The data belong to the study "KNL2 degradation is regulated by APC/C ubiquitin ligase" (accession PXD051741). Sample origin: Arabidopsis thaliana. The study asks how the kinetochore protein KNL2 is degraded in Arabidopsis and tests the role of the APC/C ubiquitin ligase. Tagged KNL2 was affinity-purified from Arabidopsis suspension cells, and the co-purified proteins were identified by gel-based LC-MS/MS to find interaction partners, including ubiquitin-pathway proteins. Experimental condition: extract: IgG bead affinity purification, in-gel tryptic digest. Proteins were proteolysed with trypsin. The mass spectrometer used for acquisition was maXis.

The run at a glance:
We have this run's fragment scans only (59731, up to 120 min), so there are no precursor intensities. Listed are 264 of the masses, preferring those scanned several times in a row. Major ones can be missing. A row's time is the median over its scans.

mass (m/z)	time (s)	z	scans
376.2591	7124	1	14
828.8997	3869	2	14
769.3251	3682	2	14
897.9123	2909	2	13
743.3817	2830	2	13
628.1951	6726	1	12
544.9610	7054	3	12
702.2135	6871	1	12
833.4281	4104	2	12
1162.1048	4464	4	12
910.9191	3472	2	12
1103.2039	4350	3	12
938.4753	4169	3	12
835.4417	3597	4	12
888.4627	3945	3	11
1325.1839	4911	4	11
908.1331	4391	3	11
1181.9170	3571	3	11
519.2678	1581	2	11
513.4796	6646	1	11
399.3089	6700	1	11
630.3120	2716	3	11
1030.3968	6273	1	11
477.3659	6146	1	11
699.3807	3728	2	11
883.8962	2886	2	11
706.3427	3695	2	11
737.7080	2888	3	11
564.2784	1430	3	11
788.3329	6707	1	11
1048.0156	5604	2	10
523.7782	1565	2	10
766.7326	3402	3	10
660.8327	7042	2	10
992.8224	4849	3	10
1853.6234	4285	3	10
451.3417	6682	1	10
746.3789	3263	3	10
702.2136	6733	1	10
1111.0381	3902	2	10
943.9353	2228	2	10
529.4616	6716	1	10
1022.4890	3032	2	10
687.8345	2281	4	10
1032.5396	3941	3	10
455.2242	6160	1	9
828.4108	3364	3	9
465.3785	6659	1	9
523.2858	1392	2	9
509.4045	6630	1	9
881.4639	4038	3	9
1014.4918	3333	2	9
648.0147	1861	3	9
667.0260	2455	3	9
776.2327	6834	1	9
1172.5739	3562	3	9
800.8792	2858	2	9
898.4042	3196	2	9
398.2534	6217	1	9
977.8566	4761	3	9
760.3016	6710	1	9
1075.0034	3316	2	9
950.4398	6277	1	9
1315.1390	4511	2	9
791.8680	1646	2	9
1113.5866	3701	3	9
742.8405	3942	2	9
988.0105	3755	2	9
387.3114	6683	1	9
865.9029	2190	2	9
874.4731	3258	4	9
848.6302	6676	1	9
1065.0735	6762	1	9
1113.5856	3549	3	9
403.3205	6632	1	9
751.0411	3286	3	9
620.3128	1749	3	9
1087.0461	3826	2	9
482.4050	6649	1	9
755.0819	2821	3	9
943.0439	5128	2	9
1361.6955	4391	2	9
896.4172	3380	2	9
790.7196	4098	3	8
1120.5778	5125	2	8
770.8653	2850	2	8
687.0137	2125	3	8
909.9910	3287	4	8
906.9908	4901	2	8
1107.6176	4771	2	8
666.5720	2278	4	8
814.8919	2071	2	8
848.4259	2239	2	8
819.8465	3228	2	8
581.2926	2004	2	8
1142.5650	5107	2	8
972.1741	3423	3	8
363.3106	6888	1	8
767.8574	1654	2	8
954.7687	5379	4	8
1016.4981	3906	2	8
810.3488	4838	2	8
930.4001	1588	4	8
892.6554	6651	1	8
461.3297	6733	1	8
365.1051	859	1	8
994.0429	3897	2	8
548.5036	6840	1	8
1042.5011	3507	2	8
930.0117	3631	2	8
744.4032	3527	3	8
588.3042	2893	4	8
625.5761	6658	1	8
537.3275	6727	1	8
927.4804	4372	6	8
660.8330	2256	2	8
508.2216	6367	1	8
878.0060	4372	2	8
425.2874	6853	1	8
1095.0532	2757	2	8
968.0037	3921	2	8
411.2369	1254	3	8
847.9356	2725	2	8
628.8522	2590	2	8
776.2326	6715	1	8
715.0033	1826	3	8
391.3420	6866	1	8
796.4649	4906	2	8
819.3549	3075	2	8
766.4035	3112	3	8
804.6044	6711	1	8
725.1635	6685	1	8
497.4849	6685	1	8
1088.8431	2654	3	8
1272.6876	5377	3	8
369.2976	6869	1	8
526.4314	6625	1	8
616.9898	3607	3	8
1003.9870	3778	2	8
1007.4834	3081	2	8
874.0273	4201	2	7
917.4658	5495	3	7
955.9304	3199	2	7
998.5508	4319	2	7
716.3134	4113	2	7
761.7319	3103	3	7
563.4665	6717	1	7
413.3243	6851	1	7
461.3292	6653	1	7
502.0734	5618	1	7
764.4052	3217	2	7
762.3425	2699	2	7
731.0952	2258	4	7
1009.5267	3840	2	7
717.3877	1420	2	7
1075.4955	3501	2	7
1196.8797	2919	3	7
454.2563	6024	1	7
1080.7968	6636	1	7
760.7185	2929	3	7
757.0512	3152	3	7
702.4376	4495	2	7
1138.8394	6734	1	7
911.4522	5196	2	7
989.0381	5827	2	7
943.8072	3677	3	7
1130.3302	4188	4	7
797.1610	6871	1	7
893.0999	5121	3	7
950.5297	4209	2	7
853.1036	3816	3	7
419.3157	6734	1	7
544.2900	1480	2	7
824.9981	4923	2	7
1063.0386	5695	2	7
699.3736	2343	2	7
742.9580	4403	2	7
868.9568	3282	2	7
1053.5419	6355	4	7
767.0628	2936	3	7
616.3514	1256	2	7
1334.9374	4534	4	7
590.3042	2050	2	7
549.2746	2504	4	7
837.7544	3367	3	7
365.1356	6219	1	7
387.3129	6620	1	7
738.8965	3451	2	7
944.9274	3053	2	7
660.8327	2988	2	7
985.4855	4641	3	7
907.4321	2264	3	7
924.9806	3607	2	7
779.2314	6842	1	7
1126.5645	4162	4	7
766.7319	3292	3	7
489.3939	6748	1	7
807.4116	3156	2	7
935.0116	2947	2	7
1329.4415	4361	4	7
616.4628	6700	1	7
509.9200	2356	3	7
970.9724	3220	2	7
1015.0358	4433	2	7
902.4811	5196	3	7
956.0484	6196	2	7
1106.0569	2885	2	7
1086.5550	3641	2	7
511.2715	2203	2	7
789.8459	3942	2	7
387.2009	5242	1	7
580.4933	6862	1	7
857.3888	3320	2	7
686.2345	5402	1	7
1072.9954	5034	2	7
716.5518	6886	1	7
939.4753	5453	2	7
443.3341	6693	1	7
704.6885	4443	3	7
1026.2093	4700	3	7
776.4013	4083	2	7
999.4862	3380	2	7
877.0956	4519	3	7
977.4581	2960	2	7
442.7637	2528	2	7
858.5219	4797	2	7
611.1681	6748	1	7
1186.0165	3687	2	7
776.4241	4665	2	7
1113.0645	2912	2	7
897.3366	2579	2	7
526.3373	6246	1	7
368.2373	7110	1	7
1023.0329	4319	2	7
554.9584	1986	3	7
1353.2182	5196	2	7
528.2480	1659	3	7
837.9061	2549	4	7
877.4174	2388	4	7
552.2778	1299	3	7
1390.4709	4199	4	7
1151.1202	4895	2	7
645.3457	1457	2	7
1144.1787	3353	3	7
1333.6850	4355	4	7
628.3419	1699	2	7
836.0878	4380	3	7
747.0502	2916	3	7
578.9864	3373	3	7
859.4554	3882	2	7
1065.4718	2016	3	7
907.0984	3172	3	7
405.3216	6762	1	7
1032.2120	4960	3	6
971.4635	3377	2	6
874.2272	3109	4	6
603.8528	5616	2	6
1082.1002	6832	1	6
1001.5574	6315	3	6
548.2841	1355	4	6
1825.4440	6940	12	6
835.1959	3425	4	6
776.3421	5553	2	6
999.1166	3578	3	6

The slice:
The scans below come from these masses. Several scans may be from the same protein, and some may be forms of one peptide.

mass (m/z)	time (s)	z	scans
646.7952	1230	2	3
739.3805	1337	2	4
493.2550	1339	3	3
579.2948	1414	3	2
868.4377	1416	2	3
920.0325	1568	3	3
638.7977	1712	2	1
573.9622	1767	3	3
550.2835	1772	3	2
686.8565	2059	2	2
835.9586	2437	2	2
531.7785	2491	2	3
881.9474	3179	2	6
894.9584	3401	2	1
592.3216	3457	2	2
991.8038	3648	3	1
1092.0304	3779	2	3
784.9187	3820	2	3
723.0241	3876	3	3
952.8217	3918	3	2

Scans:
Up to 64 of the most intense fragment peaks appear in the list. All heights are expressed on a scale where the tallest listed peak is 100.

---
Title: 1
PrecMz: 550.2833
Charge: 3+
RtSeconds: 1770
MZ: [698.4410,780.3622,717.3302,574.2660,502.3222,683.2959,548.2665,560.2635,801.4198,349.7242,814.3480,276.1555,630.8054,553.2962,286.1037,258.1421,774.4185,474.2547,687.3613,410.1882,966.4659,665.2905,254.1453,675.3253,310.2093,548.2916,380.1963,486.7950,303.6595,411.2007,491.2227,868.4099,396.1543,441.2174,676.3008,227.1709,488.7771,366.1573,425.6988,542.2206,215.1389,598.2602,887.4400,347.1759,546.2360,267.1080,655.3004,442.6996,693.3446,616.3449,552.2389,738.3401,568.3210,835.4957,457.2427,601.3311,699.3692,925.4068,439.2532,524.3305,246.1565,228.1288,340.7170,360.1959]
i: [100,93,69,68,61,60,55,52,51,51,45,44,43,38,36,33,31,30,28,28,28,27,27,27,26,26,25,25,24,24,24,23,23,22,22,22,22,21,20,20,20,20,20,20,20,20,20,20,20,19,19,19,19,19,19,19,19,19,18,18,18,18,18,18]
Leading candidate: SSEEHLMHPVLIEK
Posterior probability: 80%
Labelled peaks:
y2-H2O	258.1421
y2	276.1555
b3-H2O	286.1037
int PVL	310.2093
y6-H2O²⁺	340.7170
y6²⁺	349.7242
int MHP	366.1573
y4	502.3222
b10²⁺	574.2660
b11²⁺	630.8054
a6	655.3004
b6-H2O	665.2905
b6	683.2959
b12²⁺	687.3613
y6	698.4410
b7	814.3480
y7	835.4957

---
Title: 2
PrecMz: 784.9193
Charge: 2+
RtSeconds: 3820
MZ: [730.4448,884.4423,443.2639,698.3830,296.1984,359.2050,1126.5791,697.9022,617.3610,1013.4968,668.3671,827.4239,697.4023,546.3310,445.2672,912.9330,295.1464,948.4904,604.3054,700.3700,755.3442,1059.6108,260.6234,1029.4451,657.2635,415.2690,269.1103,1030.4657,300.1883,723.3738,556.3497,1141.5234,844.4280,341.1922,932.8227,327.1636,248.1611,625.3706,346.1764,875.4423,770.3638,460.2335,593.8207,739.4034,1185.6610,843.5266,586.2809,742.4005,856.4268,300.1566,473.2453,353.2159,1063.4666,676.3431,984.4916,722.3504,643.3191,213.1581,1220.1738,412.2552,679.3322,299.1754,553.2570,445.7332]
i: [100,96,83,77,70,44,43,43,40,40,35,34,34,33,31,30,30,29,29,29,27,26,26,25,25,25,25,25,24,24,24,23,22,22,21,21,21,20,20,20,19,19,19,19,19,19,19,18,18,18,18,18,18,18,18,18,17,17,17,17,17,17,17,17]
Leading candidate: [Delta:H(2)C(2)]-IGVFIEGEPIEPSR
Posterior probability: 90%
Labelled peaks:
b3	296.1984
int IEG	300.1566
y3-H2O	341.1922
y3	359.2050
a4	415.2690
b4	443.2639
b5	556.3497
y6	698.3830
b7	742.4005
y7	827.4239
y8	884.4423
y9	1013.4968
y10	1126.5791

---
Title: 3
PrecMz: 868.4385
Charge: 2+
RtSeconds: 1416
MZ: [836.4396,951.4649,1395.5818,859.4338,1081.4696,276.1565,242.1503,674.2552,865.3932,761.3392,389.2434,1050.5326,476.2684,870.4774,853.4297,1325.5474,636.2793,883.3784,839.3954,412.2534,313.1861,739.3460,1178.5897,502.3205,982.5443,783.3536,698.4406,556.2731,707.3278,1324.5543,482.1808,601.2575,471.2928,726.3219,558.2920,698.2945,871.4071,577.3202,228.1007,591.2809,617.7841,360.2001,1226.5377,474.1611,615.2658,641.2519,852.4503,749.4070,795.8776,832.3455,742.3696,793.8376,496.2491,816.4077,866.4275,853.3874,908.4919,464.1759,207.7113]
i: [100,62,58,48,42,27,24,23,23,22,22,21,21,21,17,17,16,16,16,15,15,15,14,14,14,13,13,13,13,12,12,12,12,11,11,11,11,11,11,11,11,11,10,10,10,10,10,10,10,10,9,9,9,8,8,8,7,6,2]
Leading candidate: ASSEEHLM[Oxidation]HPVLIEK
Posterior probability: 90%
Labelled peaks:
b3-H2O	228.1007
y2	276.1565
y3	389.2434
y4	502.3205
b11²⁺	617.7841
b6	641.2519
y6	698.4406
precursor-CH4SO²⁺	836.4396
precursor-H2O²⁺	859.4338
b8-H2O	883.3784
y8	982.5443

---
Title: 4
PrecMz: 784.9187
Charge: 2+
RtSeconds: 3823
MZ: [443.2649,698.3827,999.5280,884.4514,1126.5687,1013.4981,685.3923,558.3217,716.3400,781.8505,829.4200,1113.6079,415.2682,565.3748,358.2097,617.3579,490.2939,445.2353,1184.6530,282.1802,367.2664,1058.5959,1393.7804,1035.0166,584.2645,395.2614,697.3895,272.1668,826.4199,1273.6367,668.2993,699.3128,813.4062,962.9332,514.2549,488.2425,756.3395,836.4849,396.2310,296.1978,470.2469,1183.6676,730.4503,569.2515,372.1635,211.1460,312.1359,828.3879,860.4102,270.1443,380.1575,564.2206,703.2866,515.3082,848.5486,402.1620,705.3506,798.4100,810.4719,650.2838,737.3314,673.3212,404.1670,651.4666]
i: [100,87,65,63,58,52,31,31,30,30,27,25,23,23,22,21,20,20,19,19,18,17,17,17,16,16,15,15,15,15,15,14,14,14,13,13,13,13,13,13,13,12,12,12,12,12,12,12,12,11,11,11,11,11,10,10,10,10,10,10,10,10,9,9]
Leading candidate: [Delta:H(2)C(2)]-IGVFIEGEPIEPSR
Posterior probability: 35%
Labelled peaks:
b3	296.1978
a4	415.2682
b4	443.2649
y4	488.2425
b6	685.3923
y6	698.3827
y8	884.4514
y9	1013.4981
y10	1126.5687
y11	1273.6367

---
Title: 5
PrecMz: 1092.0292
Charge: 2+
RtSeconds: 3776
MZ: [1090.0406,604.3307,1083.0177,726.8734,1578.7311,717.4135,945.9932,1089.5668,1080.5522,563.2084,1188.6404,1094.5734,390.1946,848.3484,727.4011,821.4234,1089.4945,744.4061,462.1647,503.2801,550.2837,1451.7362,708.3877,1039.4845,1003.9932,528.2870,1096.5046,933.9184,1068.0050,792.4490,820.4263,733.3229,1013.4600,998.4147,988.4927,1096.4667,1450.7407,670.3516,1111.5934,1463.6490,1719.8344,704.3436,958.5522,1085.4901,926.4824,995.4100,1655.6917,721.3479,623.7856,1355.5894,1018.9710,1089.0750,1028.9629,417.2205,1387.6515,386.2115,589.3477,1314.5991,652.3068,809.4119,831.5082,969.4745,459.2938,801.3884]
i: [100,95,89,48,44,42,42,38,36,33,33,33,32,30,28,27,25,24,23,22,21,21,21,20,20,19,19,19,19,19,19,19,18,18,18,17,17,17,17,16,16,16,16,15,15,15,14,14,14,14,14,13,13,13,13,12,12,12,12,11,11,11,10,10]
Leading candidate: M[Oxidation]ANETGLDFTEQIITLENK
Posterior probability: 99%
Labelled peaks:
y3	390.1946
b4	462.1647
y4	503.2801
b5	563.2084
y5	604.3307
y6	717.4135
b7	733.3229
b8	848.3484
y8	958.5522
b9	995.4100
precursor-H2O²⁺	1083.0177
b10	1096.4667
y10	1188.6404
y12	1450.7407
y12 13C	1451.7362

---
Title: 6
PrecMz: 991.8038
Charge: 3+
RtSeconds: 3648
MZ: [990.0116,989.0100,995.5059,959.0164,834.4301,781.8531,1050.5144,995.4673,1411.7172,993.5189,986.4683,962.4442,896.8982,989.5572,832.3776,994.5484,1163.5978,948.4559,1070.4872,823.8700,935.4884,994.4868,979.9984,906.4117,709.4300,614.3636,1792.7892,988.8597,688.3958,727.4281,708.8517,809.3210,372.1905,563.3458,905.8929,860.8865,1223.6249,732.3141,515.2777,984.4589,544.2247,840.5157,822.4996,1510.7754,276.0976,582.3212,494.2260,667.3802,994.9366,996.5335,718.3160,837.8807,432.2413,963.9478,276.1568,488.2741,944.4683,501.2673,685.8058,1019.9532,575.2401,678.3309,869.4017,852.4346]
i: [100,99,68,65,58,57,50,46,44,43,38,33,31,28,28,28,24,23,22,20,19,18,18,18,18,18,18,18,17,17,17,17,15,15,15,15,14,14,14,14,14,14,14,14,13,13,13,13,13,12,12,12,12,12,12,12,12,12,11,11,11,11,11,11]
Leading candidate: MMYYADHHGFPIVTFIDTPGAYADLK
Posterior probability: 90%
Labelled peaks:
b12²⁺	732.3141
b13²⁺	781.8531
b14²⁺	832.3776
y8	834.4301
y16-NH3²⁺	852.4346
b15-H2O²⁺	896.8982
b15²⁺	905.8929
y9	935.4884
b16²⁺	962.4442
b17²⁺	1019.9532
y10	1050.5144
b18²⁺	1070.4872
y11	1163.5978
y13	1411.7172
y14	1510.7754
b15-H2O	1792.7892

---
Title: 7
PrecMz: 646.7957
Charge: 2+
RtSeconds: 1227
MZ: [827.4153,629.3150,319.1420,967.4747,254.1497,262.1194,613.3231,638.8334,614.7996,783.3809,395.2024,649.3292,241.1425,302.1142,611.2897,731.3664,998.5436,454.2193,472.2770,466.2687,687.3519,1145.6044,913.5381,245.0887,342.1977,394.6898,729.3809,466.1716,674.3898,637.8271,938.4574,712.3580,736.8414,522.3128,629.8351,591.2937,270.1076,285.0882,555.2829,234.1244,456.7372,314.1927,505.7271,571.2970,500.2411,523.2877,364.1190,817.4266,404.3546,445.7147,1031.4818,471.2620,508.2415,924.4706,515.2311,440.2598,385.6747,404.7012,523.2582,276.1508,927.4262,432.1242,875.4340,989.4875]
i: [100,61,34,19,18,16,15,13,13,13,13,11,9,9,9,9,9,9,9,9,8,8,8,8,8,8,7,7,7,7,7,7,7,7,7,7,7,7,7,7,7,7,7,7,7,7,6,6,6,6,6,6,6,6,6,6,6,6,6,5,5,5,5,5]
Leading candidate: NFGM[Oxidation]PTPHGYR
Posterior probability: 99%
Labelled peaks:
a2	234.1244
b2-NH3	245.0887
b2	262.1194
b3-NH3	302.1142
b3	319.1420
y3	395.2024
b4	466.1716
y4-NH3	515.2311
precursor-CH4SO²⁺	614.7996
y5	629.3150
y6-H2O	712.3580
y7	827.4153
y9-CH4SO	967.4747
y9	1031.4818

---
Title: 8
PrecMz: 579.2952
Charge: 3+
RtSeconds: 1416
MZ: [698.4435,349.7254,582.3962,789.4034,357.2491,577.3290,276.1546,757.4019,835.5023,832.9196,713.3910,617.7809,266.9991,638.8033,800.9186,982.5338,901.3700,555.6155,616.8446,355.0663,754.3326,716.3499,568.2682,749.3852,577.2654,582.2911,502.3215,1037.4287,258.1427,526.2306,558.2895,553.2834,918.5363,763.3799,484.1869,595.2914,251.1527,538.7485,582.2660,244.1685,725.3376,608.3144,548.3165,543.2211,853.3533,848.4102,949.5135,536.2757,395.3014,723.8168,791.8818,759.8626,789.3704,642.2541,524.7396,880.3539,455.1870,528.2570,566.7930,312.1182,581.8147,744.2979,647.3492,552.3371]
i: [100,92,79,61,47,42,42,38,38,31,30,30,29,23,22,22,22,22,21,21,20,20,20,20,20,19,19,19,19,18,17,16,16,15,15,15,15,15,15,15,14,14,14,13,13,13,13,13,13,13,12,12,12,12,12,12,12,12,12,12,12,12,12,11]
Same neutral mass as scan 3, in a different charge state and at about the same time. Shared peaks include scan 3's b11²⁺, y2, y4, y6 and y8.
Leading candidate: ASSEEHLM[Oxidation]HPVLIEK
Posterior probability: 99%
Labelled peaks:
y2-H2O	258.1427
y2	276.1546
y6²⁺	349.7254
y4	502.3215
y9²⁺	548.3165
int PVLIE	552.3371
y14³⁺	555.6155
y10²⁺	616.8446
b11²⁺	617.7809
y6	698.4435
b7	754.3326
y13-CH4SO²⁺	757.4019
y13²⁺	789.4034
y14-CH4SO²⁺	800.9186
y14²⁺	832.9196
y7	835.5023
b8	901.3700
y8-CH4SO	918.5363
y8	982.5338

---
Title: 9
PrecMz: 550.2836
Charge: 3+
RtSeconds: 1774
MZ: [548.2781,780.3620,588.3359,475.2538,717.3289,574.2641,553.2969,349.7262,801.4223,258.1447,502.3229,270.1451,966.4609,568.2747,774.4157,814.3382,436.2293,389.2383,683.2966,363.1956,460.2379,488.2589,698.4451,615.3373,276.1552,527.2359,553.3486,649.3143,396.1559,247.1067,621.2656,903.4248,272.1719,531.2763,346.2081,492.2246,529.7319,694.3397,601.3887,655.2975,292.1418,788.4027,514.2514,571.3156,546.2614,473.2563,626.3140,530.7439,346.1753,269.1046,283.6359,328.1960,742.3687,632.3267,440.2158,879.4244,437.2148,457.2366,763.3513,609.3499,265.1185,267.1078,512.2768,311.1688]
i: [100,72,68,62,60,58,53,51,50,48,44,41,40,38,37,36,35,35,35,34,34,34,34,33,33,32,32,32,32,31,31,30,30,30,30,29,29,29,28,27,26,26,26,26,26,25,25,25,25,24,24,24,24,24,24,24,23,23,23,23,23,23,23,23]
Against scan 3, the neutral mass is about 87.03 Da lighter. Shared peaks include that scan's y2, y3, y4 and y6. Shifted by that mass, divided by the ion's charge: scan 3's b11²⁺ to 574.2641 (b10²⁺ here).
Leading candidate: SSEEHLMHPVLIEK
Posterior probability: 99%
Labelled peaks:
y2-H2O	258.1447
y2	276.1552
y6²⁺	349.7262
y3	389.2383
y4	502.3229
b10²⁺	574.2641
y5	601.3887
b6	683.2966
y6	698.4451
b7	814.3382

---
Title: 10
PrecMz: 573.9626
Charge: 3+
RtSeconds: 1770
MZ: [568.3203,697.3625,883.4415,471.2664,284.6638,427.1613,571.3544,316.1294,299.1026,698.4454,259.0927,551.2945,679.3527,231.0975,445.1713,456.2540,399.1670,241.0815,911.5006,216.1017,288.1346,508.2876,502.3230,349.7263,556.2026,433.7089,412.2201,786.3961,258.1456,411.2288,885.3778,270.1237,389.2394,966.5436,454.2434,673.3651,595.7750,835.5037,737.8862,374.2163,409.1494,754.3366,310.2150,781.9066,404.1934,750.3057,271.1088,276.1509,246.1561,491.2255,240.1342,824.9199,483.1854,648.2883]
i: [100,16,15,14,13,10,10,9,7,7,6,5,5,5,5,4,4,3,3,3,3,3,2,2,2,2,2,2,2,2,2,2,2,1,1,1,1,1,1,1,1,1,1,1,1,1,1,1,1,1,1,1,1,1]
Against scan 3, the neutral mass is about 16.00 Da lighter. The peaks in common include that scan's y3, y4 and y6. Moved by the same mass: that scan's y8 to 966.5436.
Leading candidate: ASSEEHLMHPVLIEK
Posterior probability: 90%
Labelled peaks:
y2-H2O	258.1456
y6²⁺	349.7263
y3	389.2394
y4	502.3230
y11²⁺	673.3651
y6	698.4454
y12²⁺	737.8862
b7	754.3366
y14²⁺	824.9199
y7	835.5037
b8	885.3778
y8	966.5436

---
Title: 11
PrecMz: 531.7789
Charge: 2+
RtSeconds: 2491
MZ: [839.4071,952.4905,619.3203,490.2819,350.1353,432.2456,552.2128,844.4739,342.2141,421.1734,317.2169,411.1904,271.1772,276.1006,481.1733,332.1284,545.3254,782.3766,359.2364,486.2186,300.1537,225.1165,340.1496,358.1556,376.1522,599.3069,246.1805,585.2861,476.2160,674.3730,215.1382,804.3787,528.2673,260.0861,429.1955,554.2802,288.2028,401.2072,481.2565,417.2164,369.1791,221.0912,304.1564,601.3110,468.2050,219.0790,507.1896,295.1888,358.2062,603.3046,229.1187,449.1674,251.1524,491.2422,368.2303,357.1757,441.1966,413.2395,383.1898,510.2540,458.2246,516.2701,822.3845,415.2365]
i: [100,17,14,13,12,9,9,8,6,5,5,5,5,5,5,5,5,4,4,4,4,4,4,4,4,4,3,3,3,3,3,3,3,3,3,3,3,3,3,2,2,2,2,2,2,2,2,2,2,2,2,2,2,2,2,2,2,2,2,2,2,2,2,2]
Leading candidate: SMGLELDAVK
Posterior probability: 90%
Labelled peaks:
b2	219.0790
y2	246.1805
b3	276.1006
y3	317.2169
y4	432.2456
y5	545.3254
y6	674.3730
y8	844.4739

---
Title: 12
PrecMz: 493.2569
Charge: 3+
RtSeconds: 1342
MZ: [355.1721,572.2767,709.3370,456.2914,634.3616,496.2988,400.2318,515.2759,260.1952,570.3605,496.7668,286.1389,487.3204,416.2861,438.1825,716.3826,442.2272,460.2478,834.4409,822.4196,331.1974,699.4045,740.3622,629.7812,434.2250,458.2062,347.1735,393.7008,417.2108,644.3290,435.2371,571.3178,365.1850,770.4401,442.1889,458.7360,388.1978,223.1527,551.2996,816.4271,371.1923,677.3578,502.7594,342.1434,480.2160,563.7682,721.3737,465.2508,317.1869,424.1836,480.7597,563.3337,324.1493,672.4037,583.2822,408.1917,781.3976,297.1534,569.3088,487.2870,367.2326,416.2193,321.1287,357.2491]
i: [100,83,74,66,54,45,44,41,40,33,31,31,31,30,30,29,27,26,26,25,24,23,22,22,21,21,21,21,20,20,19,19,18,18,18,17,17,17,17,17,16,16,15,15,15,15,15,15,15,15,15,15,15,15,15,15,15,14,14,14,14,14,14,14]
Leading candidate: TKGEVEAEM[Oxidation]AGVLK
Posterior probability: 99%
Labelled peaks:
y2	260.1952
b4	416.2193
y4	416.2861
a5	487.2870
y5	487.3204
b5	515.2759
y6-CH4SO	570.3605
y6	634.3616
b6	644.3290
y7-CH4SO	699.4045
y8-CH4SO	770.4401
y8-H2O	816.4271
y8	834.4409

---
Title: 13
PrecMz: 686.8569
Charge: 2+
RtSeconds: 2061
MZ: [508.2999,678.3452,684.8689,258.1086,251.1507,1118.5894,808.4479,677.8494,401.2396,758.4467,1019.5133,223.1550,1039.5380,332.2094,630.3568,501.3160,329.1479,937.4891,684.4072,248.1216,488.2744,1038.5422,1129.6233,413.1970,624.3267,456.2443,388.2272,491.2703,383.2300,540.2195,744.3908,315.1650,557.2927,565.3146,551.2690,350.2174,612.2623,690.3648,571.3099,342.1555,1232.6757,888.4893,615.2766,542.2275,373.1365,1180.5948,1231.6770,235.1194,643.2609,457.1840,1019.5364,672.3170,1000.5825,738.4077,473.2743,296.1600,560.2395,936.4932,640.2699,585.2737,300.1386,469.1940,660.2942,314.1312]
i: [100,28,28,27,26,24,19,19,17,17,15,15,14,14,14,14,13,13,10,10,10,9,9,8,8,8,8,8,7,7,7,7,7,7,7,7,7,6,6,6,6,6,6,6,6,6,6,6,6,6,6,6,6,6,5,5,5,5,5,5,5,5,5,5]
Leading candidate: QDELEKELAAAR
Posterior probability: 99%
Labelled peaks:
b3	373.1365
y4	388.2272
b4-NH3	469.1940
y5	501.3160
y10²⁺	565.3146
y6	630.3568
precursor-H2O²⁺	677.8494
precursor-NH3²⁺	678.3452
y7	758.4467
y9	1000.5825
y10	1129.6233
b11-H2O	1180.5948

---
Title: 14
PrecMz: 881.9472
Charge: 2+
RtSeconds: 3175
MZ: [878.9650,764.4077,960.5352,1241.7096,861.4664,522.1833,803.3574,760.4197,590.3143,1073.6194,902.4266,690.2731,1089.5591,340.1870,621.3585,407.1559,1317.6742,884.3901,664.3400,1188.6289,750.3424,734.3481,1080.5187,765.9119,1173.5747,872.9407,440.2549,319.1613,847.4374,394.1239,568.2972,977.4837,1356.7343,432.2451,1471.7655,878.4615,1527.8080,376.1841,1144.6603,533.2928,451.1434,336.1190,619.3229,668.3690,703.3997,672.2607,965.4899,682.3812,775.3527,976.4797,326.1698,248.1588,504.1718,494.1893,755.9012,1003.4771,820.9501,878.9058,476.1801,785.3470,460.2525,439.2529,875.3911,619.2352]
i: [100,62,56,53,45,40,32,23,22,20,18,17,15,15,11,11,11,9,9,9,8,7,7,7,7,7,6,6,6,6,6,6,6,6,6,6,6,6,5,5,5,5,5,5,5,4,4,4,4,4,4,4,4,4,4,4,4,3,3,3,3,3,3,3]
Leading candidate: AGYDDPAIVTGIGTIDGK
Posterior probability: 99%
Labelled peaks:
y3	319.1613
int GYD	336.1190
int YDD	394.1239
b4	407.1559
y4	432.2451
int GYDD	451.1434
a5	494.1893
b5-H2O	504.1718
b5	522.1833
y5	533.2928
y6	590.3143
b6	619.2352
y13²⁺	621.3585
b7-H2O	672.2607
b7	690.2731
y7	703.3997
y8	760.4197
b8-H2O	785.3470
b8	803.3574
y9	861.4664
precursor-H2O²⁺	872.9407
b9	902.4266
y10	960.5352
b10	1003.4771
y11	1073.6194
y12	1144.6603
b12	1173.5747
y13	1241.7096
y14	1356.7343
y15	1471.7655

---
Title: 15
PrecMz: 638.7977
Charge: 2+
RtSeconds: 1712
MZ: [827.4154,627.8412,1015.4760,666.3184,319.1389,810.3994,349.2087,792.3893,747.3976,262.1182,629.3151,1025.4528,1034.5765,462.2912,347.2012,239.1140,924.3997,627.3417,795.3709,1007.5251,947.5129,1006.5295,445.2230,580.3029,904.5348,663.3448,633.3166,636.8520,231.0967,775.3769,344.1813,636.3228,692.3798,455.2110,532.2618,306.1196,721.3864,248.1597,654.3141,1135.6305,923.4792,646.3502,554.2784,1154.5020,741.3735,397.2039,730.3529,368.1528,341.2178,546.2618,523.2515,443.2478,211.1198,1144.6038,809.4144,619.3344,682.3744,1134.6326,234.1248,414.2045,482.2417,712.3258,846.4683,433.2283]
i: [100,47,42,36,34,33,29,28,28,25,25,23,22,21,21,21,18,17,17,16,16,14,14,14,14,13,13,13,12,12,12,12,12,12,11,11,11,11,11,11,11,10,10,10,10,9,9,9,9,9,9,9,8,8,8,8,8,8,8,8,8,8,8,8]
Against scan 7, the neutral mass is about 16.00 Da lighter. Recurring here: that scan's b2, b3, y5 and y7. Shifted by that mass: scan 7's y9 to 1015.4760.
Leading candidate: NFGMPTPHGYR
Posterior probability: 99%
Labelled peaks:
a2	234.1248
b2	262.1182
b3	319.1389
y4	532.2618
y5	629.3151
y7	827.4154
y9	1015.4760

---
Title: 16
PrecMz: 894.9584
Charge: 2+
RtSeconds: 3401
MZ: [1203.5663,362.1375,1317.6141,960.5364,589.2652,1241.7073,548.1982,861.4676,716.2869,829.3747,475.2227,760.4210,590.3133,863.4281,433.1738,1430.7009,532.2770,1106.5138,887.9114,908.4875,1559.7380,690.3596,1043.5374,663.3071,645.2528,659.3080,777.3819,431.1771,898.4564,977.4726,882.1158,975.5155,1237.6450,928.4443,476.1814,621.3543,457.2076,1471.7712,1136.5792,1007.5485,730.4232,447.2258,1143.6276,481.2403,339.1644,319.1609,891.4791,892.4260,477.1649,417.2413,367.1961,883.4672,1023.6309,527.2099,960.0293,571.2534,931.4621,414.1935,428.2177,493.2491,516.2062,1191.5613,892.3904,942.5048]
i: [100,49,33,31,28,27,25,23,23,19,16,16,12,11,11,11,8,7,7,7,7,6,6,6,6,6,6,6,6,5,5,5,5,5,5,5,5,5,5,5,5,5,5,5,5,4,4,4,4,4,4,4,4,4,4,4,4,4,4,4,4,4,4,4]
Against scan 14, the neutral mass is about 26.02 Da heavier. The peaks in common include scan 14's y3, y6, y8, y9, y10, y13, y13²⁺ and y15. Moved by the same mass: scan 14's b4 to 433.1738, b5 to 548.1982, b6 to 645.2528, b7 to 716.2869, b8 to 829.3747.
Leading candidate: [Delta:H(2)C(2)]-AGYDDPAIVTGIGTIDGK
Posterior probability: 90%
Labelled peaks:
y3	319.1609
b4	433.1738
b5	548.1982
y6	590.3133
y13²⁺	621.3543
b6	645.2528
b7	716.2869
y8	760.4210
b8	829.3747
y9	861.4676
b9	928.4443
y10	960.5364
y13	1241.7073
y15	1471.7712

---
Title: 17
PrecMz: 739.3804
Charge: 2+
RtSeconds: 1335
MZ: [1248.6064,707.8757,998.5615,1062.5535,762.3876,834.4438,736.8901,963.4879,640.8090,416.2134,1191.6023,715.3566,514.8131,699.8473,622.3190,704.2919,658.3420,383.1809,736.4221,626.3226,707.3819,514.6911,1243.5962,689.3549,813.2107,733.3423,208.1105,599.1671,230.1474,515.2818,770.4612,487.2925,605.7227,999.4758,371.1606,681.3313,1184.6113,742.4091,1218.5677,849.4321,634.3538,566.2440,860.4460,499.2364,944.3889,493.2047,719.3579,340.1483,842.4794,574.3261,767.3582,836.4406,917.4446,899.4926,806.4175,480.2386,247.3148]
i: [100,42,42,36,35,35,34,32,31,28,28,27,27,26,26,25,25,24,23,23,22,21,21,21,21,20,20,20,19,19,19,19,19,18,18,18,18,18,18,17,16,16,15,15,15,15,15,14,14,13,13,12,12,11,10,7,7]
The same neutral mass as scan 12, at another charge and at about the same time. Shared peaks include scan 12's b4, b5, y6 and y8.
Leading candidate: TKGEVEAEM[Oxidation]AGVLK
Posterior probability: 99%
Labelled peaks:
b2	230.1474
b4	416.2134
b5	515.2818
b6-H2O	626.3226
y6	634.3538
precursor-CH4SO²⁺	707.3819
b7	715.3566
y8	834.4438
y9	963.4879
y10	1062.5535
y12-CH4SO	1184.6113
y11	1191.6023
b12	1218.5677
y12	1248.6064

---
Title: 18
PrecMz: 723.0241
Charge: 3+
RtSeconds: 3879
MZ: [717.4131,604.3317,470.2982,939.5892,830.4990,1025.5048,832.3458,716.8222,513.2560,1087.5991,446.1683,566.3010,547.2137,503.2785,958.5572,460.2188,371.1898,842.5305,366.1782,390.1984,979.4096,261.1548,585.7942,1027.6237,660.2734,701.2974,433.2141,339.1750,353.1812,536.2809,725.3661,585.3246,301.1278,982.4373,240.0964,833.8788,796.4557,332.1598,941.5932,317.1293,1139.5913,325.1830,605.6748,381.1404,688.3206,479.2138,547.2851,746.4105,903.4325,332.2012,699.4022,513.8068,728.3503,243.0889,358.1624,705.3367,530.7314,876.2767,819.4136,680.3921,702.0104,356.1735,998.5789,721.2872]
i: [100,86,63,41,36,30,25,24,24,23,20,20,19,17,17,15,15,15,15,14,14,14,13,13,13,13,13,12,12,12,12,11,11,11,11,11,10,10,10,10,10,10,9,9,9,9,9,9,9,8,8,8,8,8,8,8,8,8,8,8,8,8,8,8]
Against scan 5, this peptide measures about 15.99 Da lighter. Recurring here: scan 5's y3, y4, y5, y6 and y8. Shifted by that mass: that scan's b4 to 446.1683, b5 to 547.2137, b8 to 832.3458, b9 to 979.4096.
Leading candidate: MANETGLDFTEQIITLENK
Posterior probability: 99%
Labelled peaks:
y2	261.1548
b3	317.1293
int EQI-H2O	353.1812
int EQI	371.1898
y3	390.1984
b4	446.1683
y4	503.2785
b5	547.2137
y5	604.3317
y6-H2O	699.4022
y6	717.4131
y7	830.4990
b8	832.3458
y8	958.5572
b9	979.4096
y9	1087.5991

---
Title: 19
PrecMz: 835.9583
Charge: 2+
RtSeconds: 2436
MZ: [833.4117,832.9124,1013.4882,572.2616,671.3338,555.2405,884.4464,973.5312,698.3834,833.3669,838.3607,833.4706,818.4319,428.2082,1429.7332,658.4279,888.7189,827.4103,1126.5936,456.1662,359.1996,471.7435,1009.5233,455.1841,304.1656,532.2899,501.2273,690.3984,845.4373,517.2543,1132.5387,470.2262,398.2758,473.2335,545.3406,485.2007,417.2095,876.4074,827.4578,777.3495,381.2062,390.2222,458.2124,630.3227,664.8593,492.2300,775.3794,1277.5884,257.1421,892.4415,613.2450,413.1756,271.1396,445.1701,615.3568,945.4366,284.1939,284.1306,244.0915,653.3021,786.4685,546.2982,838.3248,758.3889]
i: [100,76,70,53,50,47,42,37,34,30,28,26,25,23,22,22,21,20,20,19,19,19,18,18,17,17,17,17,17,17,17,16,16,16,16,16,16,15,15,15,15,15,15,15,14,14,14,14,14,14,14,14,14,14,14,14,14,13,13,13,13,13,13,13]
Compared with scan 2, this peptide measures about 102.08 Da heavier. Recurring here: that scan's y3, y6, y8 and y9. Shifted by that mass: scan 2's b3 to 398.2758 (b4 here), b4 to 545.3406 (b5 here), b5 to 658.4279 (b6 here).
Leading candidate: KIGVFIEGEPIEPSR
Posterior probability: 99%
Labelled peaks:
int GVF	304.1656
y3	359.1996
b4	398.2758
b5	545.3406
b6	658.4279
y6	698.3834
y8	884.4464
b9	973.5312
y9	1013.4882
y13	1429.7332

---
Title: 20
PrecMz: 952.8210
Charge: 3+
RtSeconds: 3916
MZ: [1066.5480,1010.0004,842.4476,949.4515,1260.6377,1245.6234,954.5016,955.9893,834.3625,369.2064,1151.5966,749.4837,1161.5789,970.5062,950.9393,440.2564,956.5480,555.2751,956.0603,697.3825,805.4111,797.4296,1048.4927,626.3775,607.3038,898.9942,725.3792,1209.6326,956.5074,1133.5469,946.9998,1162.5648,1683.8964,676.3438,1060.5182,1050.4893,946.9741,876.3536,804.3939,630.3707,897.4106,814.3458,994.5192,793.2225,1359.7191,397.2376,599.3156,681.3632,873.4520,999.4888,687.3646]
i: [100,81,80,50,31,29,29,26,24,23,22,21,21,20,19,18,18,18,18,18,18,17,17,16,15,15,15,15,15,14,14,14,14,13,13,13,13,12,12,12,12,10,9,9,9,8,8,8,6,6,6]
Leading candidate: [Acetyl]-LNVADGIIPEPLGGAHADPSWTSQQIK
Posterior probability: 40%
Labelled peaks:
b3	369.2064
b4	440.2564
b5	555.2751
y6-NH3	687.3646
b7	725.3792
y7-NH3	873.4520
y19²⁺	1010.0004
y20²⁺	1066.5480
y22²⁺	1151.5966
b23-NH3²⁺	1162.5648
y11	1260.6377

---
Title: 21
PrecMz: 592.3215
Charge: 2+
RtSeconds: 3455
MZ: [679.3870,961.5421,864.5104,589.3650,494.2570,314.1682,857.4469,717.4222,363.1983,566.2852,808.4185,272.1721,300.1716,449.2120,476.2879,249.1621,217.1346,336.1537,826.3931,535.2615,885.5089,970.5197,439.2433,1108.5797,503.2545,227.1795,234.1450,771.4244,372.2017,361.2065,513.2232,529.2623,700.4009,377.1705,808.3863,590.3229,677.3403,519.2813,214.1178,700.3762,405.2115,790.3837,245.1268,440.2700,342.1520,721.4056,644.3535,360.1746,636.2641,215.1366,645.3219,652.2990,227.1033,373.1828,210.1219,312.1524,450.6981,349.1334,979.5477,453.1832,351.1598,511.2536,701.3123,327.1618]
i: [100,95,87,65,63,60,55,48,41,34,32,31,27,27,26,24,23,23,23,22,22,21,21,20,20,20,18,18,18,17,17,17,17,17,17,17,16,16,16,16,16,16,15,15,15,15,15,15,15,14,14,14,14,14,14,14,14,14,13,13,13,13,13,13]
Leading candidate: GGVLSYLAEFK
Posterior probability: 55%
Labelled peaks:
b3	214.1178
y3-H2O	405.2115
y4	494.2570
y5-NH3	590.3229
y7	857.4469
y8	970.5197

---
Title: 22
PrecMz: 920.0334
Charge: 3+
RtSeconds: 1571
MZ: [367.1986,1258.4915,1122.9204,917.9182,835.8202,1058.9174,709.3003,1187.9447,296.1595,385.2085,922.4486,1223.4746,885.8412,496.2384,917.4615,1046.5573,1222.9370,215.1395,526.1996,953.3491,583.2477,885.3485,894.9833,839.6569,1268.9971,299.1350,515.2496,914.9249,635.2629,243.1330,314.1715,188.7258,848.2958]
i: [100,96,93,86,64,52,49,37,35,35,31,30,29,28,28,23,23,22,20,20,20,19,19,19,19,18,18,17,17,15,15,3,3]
Leading candidate: ELAAEESDGSVKEDDDDDEDSSESGK
Posterior probability: 90%
Labelled peaks:
a2	215.1395
b2	243.1330
b3-H2O	296.1595
b3	314.1715
b4-H2O	367.1986
b4	385.2085
b5-H2O	496.2384
y7	709.3003
y15²⁺	835.8202
y16²⁺	885.3485
y21²⁺	1122.9204
y24²⁺	1258.4915
b24-H2O²⁺	1268.9971

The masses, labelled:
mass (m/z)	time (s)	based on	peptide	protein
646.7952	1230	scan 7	NFGM[Oxidation]PTPHGYR	CAC3
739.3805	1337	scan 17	TKGEVEAEM[Oxidation]AGVLK	CAC3
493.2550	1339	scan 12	TKGEVEAEM[Oxidation]AGVLK	CAC3
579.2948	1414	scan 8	ASSEEHLM[Oxidation]HPVLIEK	CAC3
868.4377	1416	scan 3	ASSEEHLM[Oxidation]HPVLIEK	CAC3
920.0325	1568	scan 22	ELAAEESDGSVKEDDDDDEDSSESGK	CAC3
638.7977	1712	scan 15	NFGMPTPHGYR	CAC3
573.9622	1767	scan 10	ASSEEHLMHPVLIEK	CAC3
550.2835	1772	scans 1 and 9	SSEEHLMHPVLIEK	CAC3
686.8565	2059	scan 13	QDELEKELAAAR	CAC3
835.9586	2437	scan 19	KIGVFIEGEPIEPSR	CAC3
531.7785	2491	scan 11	SMGLELDAVK	CAC3
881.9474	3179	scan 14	AGYDDPAIVTGIGTIDGK	CAC3
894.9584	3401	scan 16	[Delta:H(2)C(2)]-AGYDDPAIVTGIGTIDGK	CAC3
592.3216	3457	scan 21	GGVLSYLAEFK (uncertain)	CAC3, if the peptide is right
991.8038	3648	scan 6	MMYYADHHGFPIVTFIDTPGAYADLK	CAC3
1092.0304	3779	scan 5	M[Oxidation]ANETGLDFTEQIITLENK	CAC3
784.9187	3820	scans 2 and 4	[Delta:H(2)C(2)]-IGVFIEGEPIEPSR	CAC3
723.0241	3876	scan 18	MANETGLDFTEQIITLENK	CAC3
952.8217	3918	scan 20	[Acetyl]-LNVADGIIPEPLGGAHADPSWTSQQIK (only a guess)	CAC3, if the peptide is right

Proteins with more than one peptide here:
- Scans 2, 3, 5, 6, 7, 8, 9, 10, 11, 12, 13, 14, 15, 16, 17, 18, 19 and 22: 12 peptides of Acetyl-coenzyme A carboxylase carboxyl transferase subunit alpha, chloroplastic (CAC3, Q9LD43). These scans cover residues 117-135, 183-200, 220-230, 235-260, 404-418, 501-515, 608-631 and 723-760 of its 769 residues. Scans 1, 4, 20 and 21 may belong here too.